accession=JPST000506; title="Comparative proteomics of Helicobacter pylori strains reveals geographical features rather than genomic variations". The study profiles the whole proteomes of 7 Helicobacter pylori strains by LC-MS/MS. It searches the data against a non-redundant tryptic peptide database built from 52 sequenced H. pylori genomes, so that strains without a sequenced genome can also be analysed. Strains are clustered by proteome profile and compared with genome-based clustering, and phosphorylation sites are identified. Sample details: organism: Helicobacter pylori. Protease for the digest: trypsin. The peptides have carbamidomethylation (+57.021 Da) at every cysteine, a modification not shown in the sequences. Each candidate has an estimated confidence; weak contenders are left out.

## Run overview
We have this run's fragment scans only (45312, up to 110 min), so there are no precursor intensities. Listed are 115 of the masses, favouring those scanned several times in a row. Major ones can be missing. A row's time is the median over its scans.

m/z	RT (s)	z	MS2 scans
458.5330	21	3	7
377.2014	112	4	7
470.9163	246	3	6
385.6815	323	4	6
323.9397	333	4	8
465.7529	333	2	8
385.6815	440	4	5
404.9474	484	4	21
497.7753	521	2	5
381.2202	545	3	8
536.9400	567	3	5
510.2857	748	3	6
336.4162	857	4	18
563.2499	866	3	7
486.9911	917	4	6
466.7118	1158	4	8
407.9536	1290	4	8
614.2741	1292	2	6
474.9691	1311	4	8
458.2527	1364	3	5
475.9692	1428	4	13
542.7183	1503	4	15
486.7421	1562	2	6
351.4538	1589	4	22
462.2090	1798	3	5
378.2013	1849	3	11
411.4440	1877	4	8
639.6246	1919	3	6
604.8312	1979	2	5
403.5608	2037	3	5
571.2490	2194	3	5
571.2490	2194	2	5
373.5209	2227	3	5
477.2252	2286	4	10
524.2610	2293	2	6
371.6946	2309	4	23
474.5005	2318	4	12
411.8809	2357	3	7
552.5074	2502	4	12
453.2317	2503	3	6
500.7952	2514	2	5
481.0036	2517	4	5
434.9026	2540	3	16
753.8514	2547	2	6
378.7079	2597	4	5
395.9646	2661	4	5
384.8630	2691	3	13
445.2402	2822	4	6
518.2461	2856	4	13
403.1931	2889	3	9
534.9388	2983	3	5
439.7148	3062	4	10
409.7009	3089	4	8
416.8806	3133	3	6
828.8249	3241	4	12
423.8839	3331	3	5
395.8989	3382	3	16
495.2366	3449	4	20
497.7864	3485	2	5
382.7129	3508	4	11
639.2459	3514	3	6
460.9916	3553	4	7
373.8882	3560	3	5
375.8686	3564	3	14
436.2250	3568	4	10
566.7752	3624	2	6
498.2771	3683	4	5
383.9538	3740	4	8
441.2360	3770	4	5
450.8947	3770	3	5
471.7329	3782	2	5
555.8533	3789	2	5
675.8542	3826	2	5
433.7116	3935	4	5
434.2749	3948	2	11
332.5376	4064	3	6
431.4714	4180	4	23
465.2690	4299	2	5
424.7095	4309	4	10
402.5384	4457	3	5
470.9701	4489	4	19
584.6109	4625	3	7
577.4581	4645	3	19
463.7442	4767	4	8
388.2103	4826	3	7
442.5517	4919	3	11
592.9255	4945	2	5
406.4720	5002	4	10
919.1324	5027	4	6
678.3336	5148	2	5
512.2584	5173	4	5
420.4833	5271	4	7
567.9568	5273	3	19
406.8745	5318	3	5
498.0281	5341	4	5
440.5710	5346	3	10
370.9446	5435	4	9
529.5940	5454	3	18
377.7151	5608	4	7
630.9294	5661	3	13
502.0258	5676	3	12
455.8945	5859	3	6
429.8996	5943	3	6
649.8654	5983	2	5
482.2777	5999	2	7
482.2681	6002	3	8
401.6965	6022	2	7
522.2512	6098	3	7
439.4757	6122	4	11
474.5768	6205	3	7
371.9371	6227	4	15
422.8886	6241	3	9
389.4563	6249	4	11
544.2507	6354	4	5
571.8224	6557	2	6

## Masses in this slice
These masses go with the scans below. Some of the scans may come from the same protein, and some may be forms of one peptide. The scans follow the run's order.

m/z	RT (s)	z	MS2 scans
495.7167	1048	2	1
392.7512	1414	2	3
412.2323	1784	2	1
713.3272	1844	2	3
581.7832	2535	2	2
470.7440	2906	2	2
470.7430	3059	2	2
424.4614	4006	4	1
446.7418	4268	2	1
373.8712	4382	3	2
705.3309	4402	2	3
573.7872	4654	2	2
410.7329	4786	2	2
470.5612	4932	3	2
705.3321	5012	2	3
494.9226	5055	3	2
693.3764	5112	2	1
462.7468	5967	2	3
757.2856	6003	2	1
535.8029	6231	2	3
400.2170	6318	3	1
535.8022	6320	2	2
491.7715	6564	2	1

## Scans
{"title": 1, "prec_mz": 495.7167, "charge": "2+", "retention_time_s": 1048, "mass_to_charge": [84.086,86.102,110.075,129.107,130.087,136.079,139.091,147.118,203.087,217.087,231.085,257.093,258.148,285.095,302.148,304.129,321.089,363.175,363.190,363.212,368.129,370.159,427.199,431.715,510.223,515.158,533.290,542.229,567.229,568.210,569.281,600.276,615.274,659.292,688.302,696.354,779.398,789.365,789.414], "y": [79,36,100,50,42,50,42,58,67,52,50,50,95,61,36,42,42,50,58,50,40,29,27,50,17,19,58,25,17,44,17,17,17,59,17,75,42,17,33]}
Fragment assignments: 130.087 [y1-NH3] | 136.079 [imm Y] | 258.148 [y2-H2O] | 363.190 [y3] | 368.129 [int. M[Oxidation]YG] | 515.158 [b4] | 533.290 [y5] | 696.354 [y6] | 779.398 [y7-CH4SO]
Best hit: M[Oxidation]M[Oxidation]YGISEK
Probability: 0.99

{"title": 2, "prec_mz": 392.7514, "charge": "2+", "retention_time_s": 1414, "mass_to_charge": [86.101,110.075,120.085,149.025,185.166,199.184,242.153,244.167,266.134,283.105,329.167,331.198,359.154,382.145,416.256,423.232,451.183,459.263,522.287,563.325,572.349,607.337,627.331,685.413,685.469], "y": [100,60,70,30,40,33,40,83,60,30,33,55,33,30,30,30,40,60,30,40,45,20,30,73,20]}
Fragment assignments: 185.166 [a2] | 244.167 [y2] | 331.198 [y3] | 459.263 [y4] | 572.349 [y5] | 685.413 [y6]
Best hit: VLIQSPK
Probability: 0.99

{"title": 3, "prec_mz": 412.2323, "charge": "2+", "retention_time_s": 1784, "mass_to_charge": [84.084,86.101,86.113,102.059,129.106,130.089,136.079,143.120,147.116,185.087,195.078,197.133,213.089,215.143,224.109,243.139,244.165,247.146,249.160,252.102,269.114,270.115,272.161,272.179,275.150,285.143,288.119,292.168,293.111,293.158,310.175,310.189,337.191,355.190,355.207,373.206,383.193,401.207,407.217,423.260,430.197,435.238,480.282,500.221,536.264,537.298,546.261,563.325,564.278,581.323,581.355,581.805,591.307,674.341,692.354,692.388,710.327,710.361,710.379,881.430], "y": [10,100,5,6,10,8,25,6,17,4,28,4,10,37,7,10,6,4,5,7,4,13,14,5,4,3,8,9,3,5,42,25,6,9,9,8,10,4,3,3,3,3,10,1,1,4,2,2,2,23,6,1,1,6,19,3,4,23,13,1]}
Fragment assignments: 130.089 [y1-NH3] | 147.116 [y1] | 215.143 [a2] | 243.139 [b2] | 272.161 [int. TGI] | 288.119 [int. ETG] | 292.168 [y2-H2O] | 310.175 [y2] | 383.193 [b4-H2O] | 401.207 [b4] | 423.260 [y3] | 480.282 [y4] | 563.325 [y5-H2O] | 581.323 [y5] | 692.354 [y6-H2O] | 710.379 [y6]
Best hit: IETGIYK
Probability: 0.99

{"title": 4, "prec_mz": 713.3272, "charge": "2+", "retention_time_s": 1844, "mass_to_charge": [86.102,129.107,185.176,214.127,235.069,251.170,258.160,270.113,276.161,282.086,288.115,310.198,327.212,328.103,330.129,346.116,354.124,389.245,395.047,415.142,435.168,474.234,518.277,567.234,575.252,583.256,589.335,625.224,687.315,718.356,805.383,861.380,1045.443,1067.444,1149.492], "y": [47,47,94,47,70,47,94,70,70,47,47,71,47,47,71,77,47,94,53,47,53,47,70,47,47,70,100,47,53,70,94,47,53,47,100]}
Fragment assignments: 474.234 [b4] | 518.277 [y4] | 718.356 [y6] | 805.383 [y7] | 1149.492 [y10-CH4SO]
Best hit: IVNM[Oxidation]M[Oxidation]SEAEIEK
Probability: 0.90

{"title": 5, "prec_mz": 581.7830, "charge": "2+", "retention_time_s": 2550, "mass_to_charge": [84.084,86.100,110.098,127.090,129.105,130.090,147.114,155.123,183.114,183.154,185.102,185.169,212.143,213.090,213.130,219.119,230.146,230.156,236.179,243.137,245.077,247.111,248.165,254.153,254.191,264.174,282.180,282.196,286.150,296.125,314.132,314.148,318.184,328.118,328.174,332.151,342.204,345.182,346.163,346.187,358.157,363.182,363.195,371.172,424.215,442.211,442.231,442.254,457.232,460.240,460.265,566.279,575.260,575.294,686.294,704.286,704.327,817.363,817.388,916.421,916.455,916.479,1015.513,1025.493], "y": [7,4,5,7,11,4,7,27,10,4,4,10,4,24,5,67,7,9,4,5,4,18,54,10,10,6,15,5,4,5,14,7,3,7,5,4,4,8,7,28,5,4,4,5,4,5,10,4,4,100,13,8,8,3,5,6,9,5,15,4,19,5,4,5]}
Fragment assignments: 147.114 [y1] | 219.119 [a2] | 230.146 [y2-H2O] | 245.077 [int. ED] | 247.111 [b2] | 248.165 [y2] | 282.180 [b3-CH4SO] | 314.132 [int. PDT] | 318.184 [a3] | 328.174 [b3-H2O] | 345.182 [y3-H2O] | 346.163 [y3-NH3] | 358.157 [int. IED] | 363.182 [y3] | 442.231 [y4-H2O] | 460.240 [y4] | 575.260 [y5] | 686.294 [y6-H2O] | 817.388 [y7] | 916.455 [y8] | 1015.513 [y9]
Best hit: M[Oxidation]VVIEDPDTK
Probability: 0.99

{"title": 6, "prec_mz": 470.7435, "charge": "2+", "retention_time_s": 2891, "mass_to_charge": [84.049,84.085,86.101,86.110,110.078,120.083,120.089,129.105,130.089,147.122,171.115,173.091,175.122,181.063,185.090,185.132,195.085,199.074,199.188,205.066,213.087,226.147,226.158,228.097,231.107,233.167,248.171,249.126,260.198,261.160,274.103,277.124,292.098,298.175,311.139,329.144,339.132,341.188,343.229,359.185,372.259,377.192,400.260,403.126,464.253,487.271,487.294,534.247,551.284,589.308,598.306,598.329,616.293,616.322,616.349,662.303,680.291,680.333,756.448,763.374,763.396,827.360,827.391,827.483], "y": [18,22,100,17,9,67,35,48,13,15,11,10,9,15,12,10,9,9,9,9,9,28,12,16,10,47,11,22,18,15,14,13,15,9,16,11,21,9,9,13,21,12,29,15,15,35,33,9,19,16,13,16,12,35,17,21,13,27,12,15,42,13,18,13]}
Fragment assignments: 120.083 [imm F] | 233.167 [a2] | 260.198 [y2] | 261.160 [b2] | 464.253 [y4] | 534.247 [b5] | 551.284 [y5] | 680.333 [y6] | 763.396 [y7-CH4SO] | 827.391 [y7]
Best hit: IFESGM[Oxidation]IK
Probability: 0.99

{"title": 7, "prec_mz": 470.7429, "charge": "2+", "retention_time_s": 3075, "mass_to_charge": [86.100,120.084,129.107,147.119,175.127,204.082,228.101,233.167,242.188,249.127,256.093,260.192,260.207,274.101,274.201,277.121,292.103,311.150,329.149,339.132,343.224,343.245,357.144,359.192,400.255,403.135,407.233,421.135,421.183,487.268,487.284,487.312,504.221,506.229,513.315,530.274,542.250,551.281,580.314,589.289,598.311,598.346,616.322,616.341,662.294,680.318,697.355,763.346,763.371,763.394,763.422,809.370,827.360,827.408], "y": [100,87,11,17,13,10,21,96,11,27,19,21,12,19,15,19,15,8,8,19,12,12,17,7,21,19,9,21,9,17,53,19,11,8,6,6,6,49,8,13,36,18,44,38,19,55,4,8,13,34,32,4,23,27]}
Same precursor as scan 6, but 3 min later. Shared peaks include scan 6's y2, y5, y6 and y7.
Fragment assignments: 233.167 [a2] | 260.192 [y2] | 274.101 [int. ESG] | 400.255 [y4-CH4SO] | 407.233 [y3] | 421.135 [int. ESGM[Oxidation]] | 487.284 [y5-CH4SO] | 551.281 [y5] | 616.322 [y6-CH4SO] | 680.318 [y6] | 763.394 [y7-CH4SO] | 809.370 [y7-H2O] | 827.408 [y7]
Best hit: IFESGM[Oxidation]IK
Probability: 0.99

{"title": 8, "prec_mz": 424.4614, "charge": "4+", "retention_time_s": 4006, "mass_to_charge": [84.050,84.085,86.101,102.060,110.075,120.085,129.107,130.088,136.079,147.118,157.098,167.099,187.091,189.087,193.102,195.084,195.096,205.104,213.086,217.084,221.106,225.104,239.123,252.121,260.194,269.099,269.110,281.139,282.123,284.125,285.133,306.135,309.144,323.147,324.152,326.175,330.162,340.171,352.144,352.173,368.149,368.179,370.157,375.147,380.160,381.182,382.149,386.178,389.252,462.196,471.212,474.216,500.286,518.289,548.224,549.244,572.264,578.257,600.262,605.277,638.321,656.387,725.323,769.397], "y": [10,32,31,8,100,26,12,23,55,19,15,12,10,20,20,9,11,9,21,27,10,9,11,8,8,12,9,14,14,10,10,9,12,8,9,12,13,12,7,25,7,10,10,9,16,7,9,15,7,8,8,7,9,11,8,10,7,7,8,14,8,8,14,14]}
Fragment assignments: 130.088 [y1-NH3] | 136.079 [imm Y] | 189.087 [a2] | 217.084 [b2] | 330.162 [b3] | 638.321 [y6-NH3] | 725.323 [b13^2] | 769.397 [y7]
Best hit: SEIYNVGYNQGHSVK
Probability: 0.90

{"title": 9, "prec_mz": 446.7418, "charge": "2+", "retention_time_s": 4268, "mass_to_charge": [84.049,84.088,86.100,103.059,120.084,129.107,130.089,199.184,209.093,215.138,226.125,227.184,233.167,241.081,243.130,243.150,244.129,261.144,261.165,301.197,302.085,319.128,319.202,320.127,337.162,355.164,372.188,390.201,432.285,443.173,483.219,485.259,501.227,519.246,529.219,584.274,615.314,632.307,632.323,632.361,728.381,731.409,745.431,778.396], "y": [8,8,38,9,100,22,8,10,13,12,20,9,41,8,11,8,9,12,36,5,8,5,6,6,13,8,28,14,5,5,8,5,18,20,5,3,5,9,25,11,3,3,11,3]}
Fragment assignments: 120.084 [imm F] | 130.089 [y1-NH3] | 233.167 [a2] | 243.150 [b2-H2O] | 244.129 [y2-NH3] | 261.165 [b2] | 372.188 [y3-H2O] | 390.201 [y3] | 485.259 [int. LIEE] | 501.227 [y4-H2O] | 519.246 [y4] | 632.323 [b5] | 728.381 [y6-NH3]
Best hit: FLIEENK
Probability: 0.95

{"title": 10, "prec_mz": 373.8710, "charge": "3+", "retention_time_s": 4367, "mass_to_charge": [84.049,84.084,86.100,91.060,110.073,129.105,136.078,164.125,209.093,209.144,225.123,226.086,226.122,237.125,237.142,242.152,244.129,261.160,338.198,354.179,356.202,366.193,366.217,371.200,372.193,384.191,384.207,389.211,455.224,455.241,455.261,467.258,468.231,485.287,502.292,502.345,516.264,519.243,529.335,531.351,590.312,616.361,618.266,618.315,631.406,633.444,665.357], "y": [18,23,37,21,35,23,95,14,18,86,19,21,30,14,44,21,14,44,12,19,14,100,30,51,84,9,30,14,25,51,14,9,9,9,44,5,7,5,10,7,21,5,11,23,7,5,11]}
Fragment assignments: 110.073 [imm H] | 136.078 [imm Y] | 242.152 [int. LQ] | 244.129 [y2-NH3] | 261.160 [y2] | 356.202 [a3] | 366.193 [b6^2] | 371.200 [y3-H2O] | 372.193 [y3-NH3] | 384.207 [b3] | 389.211 [y3] | 455.241 [b4] | 502.292 [y4] | 618.315 [b5] | 665.357 [y5]
Best hit: HVFAYLQNK
Probability: 0.95

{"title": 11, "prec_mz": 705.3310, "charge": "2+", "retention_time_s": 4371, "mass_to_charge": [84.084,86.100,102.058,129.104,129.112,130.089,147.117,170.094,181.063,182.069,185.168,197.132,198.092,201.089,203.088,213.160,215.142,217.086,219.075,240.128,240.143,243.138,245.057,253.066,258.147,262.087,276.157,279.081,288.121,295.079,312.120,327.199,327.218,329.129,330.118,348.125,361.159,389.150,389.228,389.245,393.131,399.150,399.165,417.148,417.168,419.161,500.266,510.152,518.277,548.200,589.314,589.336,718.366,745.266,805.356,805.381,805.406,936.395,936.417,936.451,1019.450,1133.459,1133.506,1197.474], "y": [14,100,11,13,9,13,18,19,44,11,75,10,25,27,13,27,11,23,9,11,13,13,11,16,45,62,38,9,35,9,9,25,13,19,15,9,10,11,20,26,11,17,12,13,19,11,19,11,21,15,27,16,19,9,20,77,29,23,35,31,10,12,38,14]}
Fragment assignments: 129.104 [y1-H2O] | 185.168 [a2] | 213.160 [b2] | 258.147 [y2-H2O] | 276.157 [y2] | 288.121 [int. SEA] | 327.199 [b3] | 348.125 [int. MSE] | 389.245 [y3] | 419.161 [int. MSEA] | 500.266 [y4-H2O] | 518.277 [y4] | 589.314 [y5] | 718.366 [y6] | 805.406 [y7] | 936.417 [y8]
Best hit: IVNM[Oxidation]MSEAEIEK
Probability: 0.90
Other contenders: IVNMM[Oxidation]SEAEIEK (prob. 0.05)
These differ only in where the modification sits.

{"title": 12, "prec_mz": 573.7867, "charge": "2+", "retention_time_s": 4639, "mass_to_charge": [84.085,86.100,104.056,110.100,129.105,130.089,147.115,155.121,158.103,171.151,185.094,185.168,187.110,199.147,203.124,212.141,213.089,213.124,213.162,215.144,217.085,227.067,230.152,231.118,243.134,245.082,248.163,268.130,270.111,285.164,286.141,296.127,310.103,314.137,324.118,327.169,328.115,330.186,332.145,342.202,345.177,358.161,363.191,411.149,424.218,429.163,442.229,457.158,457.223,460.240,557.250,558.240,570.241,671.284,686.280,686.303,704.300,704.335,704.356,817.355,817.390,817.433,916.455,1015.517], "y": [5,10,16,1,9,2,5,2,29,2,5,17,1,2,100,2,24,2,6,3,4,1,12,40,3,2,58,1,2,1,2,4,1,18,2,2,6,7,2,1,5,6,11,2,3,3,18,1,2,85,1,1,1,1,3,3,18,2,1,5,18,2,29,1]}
Against scan 5, this peptide measures about 15.99 Da lighter. The peaks in common include scan 5's y1, y2, y3, y4, y7, y8 and y9. Shifted by that mass: that scan's b2 to 231.118.
Fragment assignments: 130.089 [y1-NH3] | 147.115 [y1] | 185.094 [int. DP-CO] | 203.124 [a2] | 213.089 [int. DP] | 213.162 [int. VI] | 230.152 [y2-H2O] | 231.118 [b2] | 243.134 [int. IE] | 248.163 [y2] | 314.137 [int. PDT] | 328.115 [int. DPD] | 330.186 [b3] | 342.202 [int. VIE] | 345.177 [y3-H2O] | 358.161 [int. IED] | 363.191 [y3] | 429.163 [int. DPDT] | 442.229 [y4-H2O] | 457.158 [int. EDPD] | 460.240 [y4] | 557.250 [y5-H2O] | 558.240 [y5-NH3] | 686.303 [y6-H2O] | 704.300 [y6] | 817.390 [y7] | 916.455 [y8] | 1015.517 [y9]
Best hit: MVVIEDPDTK
Probability: 0.99

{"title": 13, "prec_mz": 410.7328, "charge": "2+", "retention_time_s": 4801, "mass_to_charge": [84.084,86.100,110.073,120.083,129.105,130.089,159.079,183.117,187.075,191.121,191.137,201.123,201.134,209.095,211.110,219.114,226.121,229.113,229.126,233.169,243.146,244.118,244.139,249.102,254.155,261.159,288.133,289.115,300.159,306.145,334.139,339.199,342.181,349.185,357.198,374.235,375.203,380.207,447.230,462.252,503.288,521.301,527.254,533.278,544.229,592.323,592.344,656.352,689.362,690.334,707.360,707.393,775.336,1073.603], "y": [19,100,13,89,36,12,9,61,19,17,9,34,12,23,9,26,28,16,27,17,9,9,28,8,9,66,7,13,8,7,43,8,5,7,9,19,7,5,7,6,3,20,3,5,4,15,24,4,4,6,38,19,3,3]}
Fragment assignments: 120.083 [imm F] | 130.089 [y1-NH3] | 201.123 [a2] | 211.110 [b2-H2O] | 243.146 [y2-H2O] | 261.159 [y2] | 300.159 [b3] | 334.139 [int. DAF] | 374.235 [y3] | 375.203 [int. FLN] | 447.230 [b4] | 521.301 [y4] | 592.344 [y5] | 656.352 [b6-H2O] | 689.362 [y6-H2O] | 690.334 [y6-NH3] | 707.360 [y6]
Best hit: LDAFLNK
Probability: 0.99

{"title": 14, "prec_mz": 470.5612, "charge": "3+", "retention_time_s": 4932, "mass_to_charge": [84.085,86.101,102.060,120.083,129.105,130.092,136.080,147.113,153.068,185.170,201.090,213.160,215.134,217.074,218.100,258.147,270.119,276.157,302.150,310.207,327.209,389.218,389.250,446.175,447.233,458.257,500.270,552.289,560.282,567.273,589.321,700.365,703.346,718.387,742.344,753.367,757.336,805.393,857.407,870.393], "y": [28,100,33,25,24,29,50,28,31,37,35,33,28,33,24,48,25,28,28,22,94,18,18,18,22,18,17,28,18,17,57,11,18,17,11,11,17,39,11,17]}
The same neutral mass as scan 11, at another charge, but 9 min later. A modification may sit on another residue here, which would move the fragments between the two sites. Recurring here: that scan's b2, y2, y5 and y7.
Fragment assignments: 147.113 [y1] | 213.160 [b2] | 258.147 [y2-H2O] | 276.157 [y2] | 500.270 [y4-H2O] | 589.321 [y5] | 805.393 [y7]
Best hit: IVNMM[Oxidation]SEAEIEK
Probability: 0.65
Other contenders: IVNM[Oxidation]MSEAEIEK (prob. 0.30)
These differ only in where the modification sits.

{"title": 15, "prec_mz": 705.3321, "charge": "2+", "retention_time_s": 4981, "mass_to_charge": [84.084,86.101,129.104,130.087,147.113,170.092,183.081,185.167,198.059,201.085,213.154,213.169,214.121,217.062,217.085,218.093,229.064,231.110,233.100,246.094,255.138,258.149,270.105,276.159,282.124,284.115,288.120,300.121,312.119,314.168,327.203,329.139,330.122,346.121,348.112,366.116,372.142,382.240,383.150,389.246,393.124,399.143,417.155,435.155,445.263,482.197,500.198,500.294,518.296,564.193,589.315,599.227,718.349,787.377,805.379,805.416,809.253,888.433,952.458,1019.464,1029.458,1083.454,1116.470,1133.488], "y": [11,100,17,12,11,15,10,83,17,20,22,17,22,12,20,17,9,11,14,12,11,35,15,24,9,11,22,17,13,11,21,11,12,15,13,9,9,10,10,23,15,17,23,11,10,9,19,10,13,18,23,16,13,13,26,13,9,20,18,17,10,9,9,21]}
Same precursor as scan 11, but 10 min later. A modification may sit on another residue here, which would move the fragments between the two sites. The peaks in common include scan 11's b3, y2, y3, y5 and y6.
Fragment assignments: 130.087 [y1-NH3] | 147.113 [y1] | 185.167 [a2] | 258.149 [y2-H2O] | 276.159 [y2] | 288.120 [int. SEA] | 314.168 [int. AEI] | 327.203 [b3] | 366.116 [int. MM[Oxidation]S] | 389.246 [y3] | 393.124 [int. NMM[Oxidation]] | 435.155 [int. M[Oxidation]SEA] | 589.315 [y5] | 718.349 [y6] | 787.377 [y7-H2O] | 805.379 [y7] | 888.433 [y8-CH4SO] | 1019.464 [y9-CH4SO] | 1083.454 [y9]
Best hit: IVNMM[Oxidation]SEAEIEK
Probability: 0.60
Other contenders: IVNM[Oxidation]MSEAEIEK (prob. 0.40)
These differ only in where the modification sits.

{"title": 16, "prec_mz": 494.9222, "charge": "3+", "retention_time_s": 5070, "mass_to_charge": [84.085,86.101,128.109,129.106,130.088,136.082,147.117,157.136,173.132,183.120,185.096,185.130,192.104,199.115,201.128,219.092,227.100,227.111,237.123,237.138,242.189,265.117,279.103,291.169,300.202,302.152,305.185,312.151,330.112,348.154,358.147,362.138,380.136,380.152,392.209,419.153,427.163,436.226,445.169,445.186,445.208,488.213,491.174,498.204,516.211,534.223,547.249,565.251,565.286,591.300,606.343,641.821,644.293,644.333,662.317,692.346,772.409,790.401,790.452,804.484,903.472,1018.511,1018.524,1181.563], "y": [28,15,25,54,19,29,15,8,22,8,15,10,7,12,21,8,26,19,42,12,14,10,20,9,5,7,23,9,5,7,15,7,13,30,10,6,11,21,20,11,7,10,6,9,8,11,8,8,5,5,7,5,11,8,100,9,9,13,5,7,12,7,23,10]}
Fragment assignments: 130.088 [y1-NH3] | 173.132 [a2] | 305.185 [y3] | 436.226 [y4] | 516.211 [int. PEMSA] | 547.249 [y5-H2O] | 591.300 [y10^2] | 641.821 [y11^2] | 662.317 [y6] | 692.346 [y12^2] | 772.409 [y7-H2O] | 790.401 [y7] | 1018.524 [y9]
Best hit: VTTYDLKPEMSAK
Probability: 0.99

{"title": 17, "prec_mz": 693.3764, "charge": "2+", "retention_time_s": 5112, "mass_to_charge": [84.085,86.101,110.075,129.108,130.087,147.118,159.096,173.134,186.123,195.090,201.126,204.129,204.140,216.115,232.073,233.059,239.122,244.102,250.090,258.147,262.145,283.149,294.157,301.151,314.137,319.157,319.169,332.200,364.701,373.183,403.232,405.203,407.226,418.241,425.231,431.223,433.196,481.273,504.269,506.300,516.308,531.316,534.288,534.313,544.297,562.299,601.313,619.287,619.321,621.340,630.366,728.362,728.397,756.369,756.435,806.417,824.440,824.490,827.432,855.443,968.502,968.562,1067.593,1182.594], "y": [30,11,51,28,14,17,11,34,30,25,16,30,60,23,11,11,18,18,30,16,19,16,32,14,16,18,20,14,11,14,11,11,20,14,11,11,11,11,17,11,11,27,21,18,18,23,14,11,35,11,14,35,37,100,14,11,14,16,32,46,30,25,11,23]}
Fragment assignments: 130.087 [y1-NH3] | 186.123 [y2-H2O] | 294.157 [int. GHV] | 301.151 [y3-H2O] | 319.157 [y3] | 407.226 [b4-H2O] | 425.231 [b4] | 433.196 [int. THGH] | 481.273 [y9^2] | 531.316 [y5] | 534.313 [b10^2] | 544.297 [b5-H2O] | 562.299 [b5] | 601.313 [b6-H2O] | 619.321 [b6] | 756.369 [b7] | 855.443 [b8] | 1067.593 [b10]
Best hit: [Gln->pyro-Glu]-QLVTHGHVLVDGK
Probability: 0.98

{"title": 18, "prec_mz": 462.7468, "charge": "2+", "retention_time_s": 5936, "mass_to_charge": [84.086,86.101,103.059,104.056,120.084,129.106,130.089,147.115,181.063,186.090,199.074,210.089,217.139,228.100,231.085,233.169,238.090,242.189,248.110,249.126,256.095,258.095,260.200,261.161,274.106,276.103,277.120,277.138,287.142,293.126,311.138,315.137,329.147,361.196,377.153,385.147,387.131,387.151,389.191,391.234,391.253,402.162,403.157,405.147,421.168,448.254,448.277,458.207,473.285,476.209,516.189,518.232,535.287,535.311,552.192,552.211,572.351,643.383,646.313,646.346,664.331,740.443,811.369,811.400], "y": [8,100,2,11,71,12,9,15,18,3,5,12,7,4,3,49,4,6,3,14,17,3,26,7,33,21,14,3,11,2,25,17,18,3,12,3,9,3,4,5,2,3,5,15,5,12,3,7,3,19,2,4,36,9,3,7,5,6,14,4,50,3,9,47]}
Compared with scan 7, the neutral mass is about 15.99 Da lighter. Shared peaks include scan 7's y2. Shifted by that mass: that scan's y3 to 391.234, y5 to 535.287, y6 to 664.331, y7 to 811.400.
Fragment assignments: 147.115 [y1] | 233.169 [a2] | 260.200 [y2] | 261.161 [b2] | 276.103 [int. SGM] | 391.234 [y3] | 421.168 [int. FESG] | 448.254 [y4] | 535.287 [y5] | 646.313 [y6-H2O] | 664.331 [y6] | 811.400 [y7]
Best hit: IFESGMIK
Probability: 0.99

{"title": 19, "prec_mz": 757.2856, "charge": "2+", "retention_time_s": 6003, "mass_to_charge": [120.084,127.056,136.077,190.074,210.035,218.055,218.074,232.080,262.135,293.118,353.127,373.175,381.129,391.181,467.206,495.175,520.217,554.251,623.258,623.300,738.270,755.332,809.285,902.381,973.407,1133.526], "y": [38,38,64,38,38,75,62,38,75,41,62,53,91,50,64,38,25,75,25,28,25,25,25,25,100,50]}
Fragment assignments: 136.077 [imm Y] | 262.135 [y2] | 353.127 [a3] | 373.175 [y3-H2O] | 381.129 [b3] | 391.181 [y3] | 554.251 [y4] | 623.258 [y5-H2O] | 755.332 [y6] | 902.381 [y7] | 973.407 [y8]
Best hit: CGYCAFNSYEN[Deamidated]K
Probability: 0.75

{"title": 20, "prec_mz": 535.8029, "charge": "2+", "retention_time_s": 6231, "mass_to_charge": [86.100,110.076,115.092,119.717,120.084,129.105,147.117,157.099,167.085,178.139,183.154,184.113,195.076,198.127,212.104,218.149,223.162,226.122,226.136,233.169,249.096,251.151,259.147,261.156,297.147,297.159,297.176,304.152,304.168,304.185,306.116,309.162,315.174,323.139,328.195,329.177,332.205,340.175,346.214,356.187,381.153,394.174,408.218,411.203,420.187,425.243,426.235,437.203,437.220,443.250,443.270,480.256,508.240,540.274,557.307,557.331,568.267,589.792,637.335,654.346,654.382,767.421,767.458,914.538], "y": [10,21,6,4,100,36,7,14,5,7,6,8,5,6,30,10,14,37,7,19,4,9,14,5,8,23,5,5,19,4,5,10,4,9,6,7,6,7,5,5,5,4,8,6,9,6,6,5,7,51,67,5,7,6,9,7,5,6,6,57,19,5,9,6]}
Fragment assignments: 86.100 [imm L/I] | 120.084 [imm F] | 129.105 [a2] | 147.117 [y1] | 157.099 [b2] | 218.149 [y2] | 297.159 [int. PQA] | 304.168 [b3] | 329.177 [y3-NH3] | 346.214 [y3] | 411.203 [int. NPQA] | 426.235 [y4-NH3] | 437.220 [int. PNPQ] | 443.270 [y4] | 540.274 [y5-NH3] | 557.307 [y5] | 637.335 [y6-NH3] | 654.346 [y6] | 767.458 [y7]
Best hit: GVFLPNPQAK
Probability: 0.99

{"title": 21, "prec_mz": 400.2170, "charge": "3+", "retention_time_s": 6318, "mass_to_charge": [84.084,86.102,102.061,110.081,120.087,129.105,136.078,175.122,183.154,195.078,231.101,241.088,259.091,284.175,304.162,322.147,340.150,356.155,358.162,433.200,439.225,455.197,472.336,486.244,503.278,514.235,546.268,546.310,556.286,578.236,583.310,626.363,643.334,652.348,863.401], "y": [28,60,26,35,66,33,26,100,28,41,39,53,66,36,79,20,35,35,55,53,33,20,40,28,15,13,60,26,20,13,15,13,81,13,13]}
Fragment assignments: 175.122 [y1] | 231.101 [a2] | 259.091 [b2] | 304.162 [y2] | 340.150 [b3-H2O] | 358.162 [b3] | 433.200 [y3] | 439.225 [b4-H2O] | 643.334 [y5]
Best hit: EEVVVPIEER
Probability: 0.99

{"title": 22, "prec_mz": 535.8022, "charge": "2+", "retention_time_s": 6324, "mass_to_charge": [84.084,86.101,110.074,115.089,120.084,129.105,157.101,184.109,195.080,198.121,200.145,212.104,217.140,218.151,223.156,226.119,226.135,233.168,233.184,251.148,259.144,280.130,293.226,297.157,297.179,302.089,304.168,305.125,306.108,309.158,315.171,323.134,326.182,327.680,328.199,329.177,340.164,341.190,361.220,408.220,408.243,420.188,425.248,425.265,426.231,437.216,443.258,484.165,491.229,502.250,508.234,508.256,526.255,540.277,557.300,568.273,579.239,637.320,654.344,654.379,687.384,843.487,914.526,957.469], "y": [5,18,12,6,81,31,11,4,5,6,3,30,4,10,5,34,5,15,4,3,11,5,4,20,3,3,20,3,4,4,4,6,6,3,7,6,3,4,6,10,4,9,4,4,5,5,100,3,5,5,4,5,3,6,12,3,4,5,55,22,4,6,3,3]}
The same precursor as scan 20, but 2 min later. Shared peaks include that scan's b3, y2, y5 and y6.
Fragment assignments: 120.084 [imm F] | 198.121 [int. PQ-CO] | 218.151 [y2] | 226.119 [int. PQ] | 304.168 [b3] | 327.680 [y6^2] | 328.199 [y3-H2O] | 329.177 [y3-NH3] | 425.248 [y4-H2O] | 426.231 [y4-NH3] | 443.258 [y4] | 540.277 [y5-NH3] | 557.300 [y5] | 637.320 [y6-NH3] | 654.344 [y6] | 914.526 [y8]
Best hit: GVFLPNPQAK
Probability: 0.99

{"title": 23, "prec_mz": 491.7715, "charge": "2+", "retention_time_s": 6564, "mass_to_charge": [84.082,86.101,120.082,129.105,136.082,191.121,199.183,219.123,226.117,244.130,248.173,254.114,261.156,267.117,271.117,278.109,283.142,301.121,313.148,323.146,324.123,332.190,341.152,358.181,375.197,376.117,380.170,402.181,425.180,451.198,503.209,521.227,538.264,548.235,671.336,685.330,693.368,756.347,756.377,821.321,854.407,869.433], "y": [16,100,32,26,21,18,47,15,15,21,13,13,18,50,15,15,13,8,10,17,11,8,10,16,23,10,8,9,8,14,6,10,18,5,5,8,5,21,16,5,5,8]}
Fragment assignments: 84.082 [imm K-NH3] | 120.082 [imm F] | 199.183 [a2] | 244.130 [y2-NH3] | 261.156 [y2] | 375.197 [y3] | 425.180 [int. FYN] | 521.227 [y4-NH3] | 538.264 [y4] | 685.330 [y5] | 756.377 [y6]
Best hit: LIAFYNNK
Probability: 0.90

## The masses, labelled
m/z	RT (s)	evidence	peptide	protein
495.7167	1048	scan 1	M[Oxidation]M[Oxidation]YGISEK	rpsD
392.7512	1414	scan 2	VLIQSPK	gpmI
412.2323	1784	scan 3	IETGIYK	rplQ
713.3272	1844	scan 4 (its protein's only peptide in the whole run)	IVNM[Oxidation]M[Oxidation]SEAEIEK	Cytochrome c (A0AAW9KTH0) (rests on one peptide)
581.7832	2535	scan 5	M[Oxidation]VVIEDPDTK	dsbK
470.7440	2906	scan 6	IFESGM[Oxidation]IK	dsbK
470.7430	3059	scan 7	IFESGM[Oxidation]IK	dsbK
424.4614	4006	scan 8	SEIYNVGYNQGHSVK	UDP-glucose 4-epimerase (A0AB73QI52)
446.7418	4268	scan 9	FLIEENK	Heme chaperone HemW (A0AAN1JYY6)
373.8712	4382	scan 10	HVFAYLQNK	rplQ
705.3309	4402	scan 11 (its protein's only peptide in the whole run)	IVNM[Oxidation]MSEAEIEK (site uncertain)	Cytochrome c (A0AAW9KTH0) (rests on one peptide)
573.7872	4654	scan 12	MVVIEDPDTK	dsbK
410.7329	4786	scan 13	LDAFLNK	UDP-glucose 4-epimerase (A0AB73QI52)
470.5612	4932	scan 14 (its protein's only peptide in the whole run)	IVNMM[Oxidation]SEAEIEK (site uncertain)	Cytochrome c (A0AAW9KTH0) (rests on one peptide)
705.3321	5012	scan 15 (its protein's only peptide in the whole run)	IVNMM[Oxidation]SEAEIEK (site uncertain)	Cytochrome c (A0AAW9KTH0) (rests on one peptide)
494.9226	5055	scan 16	VTTYDLKPEMSAK	a variant or close relative of gpmI
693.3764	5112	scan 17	[Gln->pyro-Glu]-QLVTHGHVLVDGK	rpsD
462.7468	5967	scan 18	IFESGMIK	dsbK
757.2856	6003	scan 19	CGYCAFNSYEN[Deamidated]K (uncertain)	Heme chaperone HemW (A0AAN1JYY6), if the peptide is right
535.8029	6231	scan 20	GVFLPNPQAK	a variant or close relative of Catalase-related peroxidase (A0AAE7P7B4)
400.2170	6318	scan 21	EEVVVPIEER	rpsD
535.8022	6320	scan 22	GVFLPNPQAK	a variant or close relative of Catalase-related peroxidase (A0AAE7P7B4)
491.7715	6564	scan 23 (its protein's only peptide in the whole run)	LIAFYNNK	queA (rests on one peptide)

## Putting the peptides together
- Scans 1, 17 and 21: 3 peptides of Small ribosomal subunit protein uS4 (rpsD, Q9ZJT4). These scans cover residues 65-72, 118-130 and 191-200 of its 208 residues.
- Scans 2 and 16: 2 peptides of 2,3-bisphosphoglycerate-independent phosphoglycerate mutase (gpmI, A0A7K1P078) or of its close relatives.
- Scans 3 and 10: 2 peptides of Large ribosomal subunit protein bL17 (rplQ, P56042). These scans cover residues 34-40 and 65-73 of its 116 residues.
- Scans 5, 6, 7, 12 and 18: 2 peptides of Protein disulfide-isomerase DsbK (dsbK, A0A7K1NYD7). These scans cover residues 63-72 and 248-255 of its 265 residues.
- Scans 8 and 13: 2 peptides of UDP-glucose 4-epimerase (BB451_04870, A0AB73QI52). These scans cover residues 66-72 and 263-277 of its 344 residues.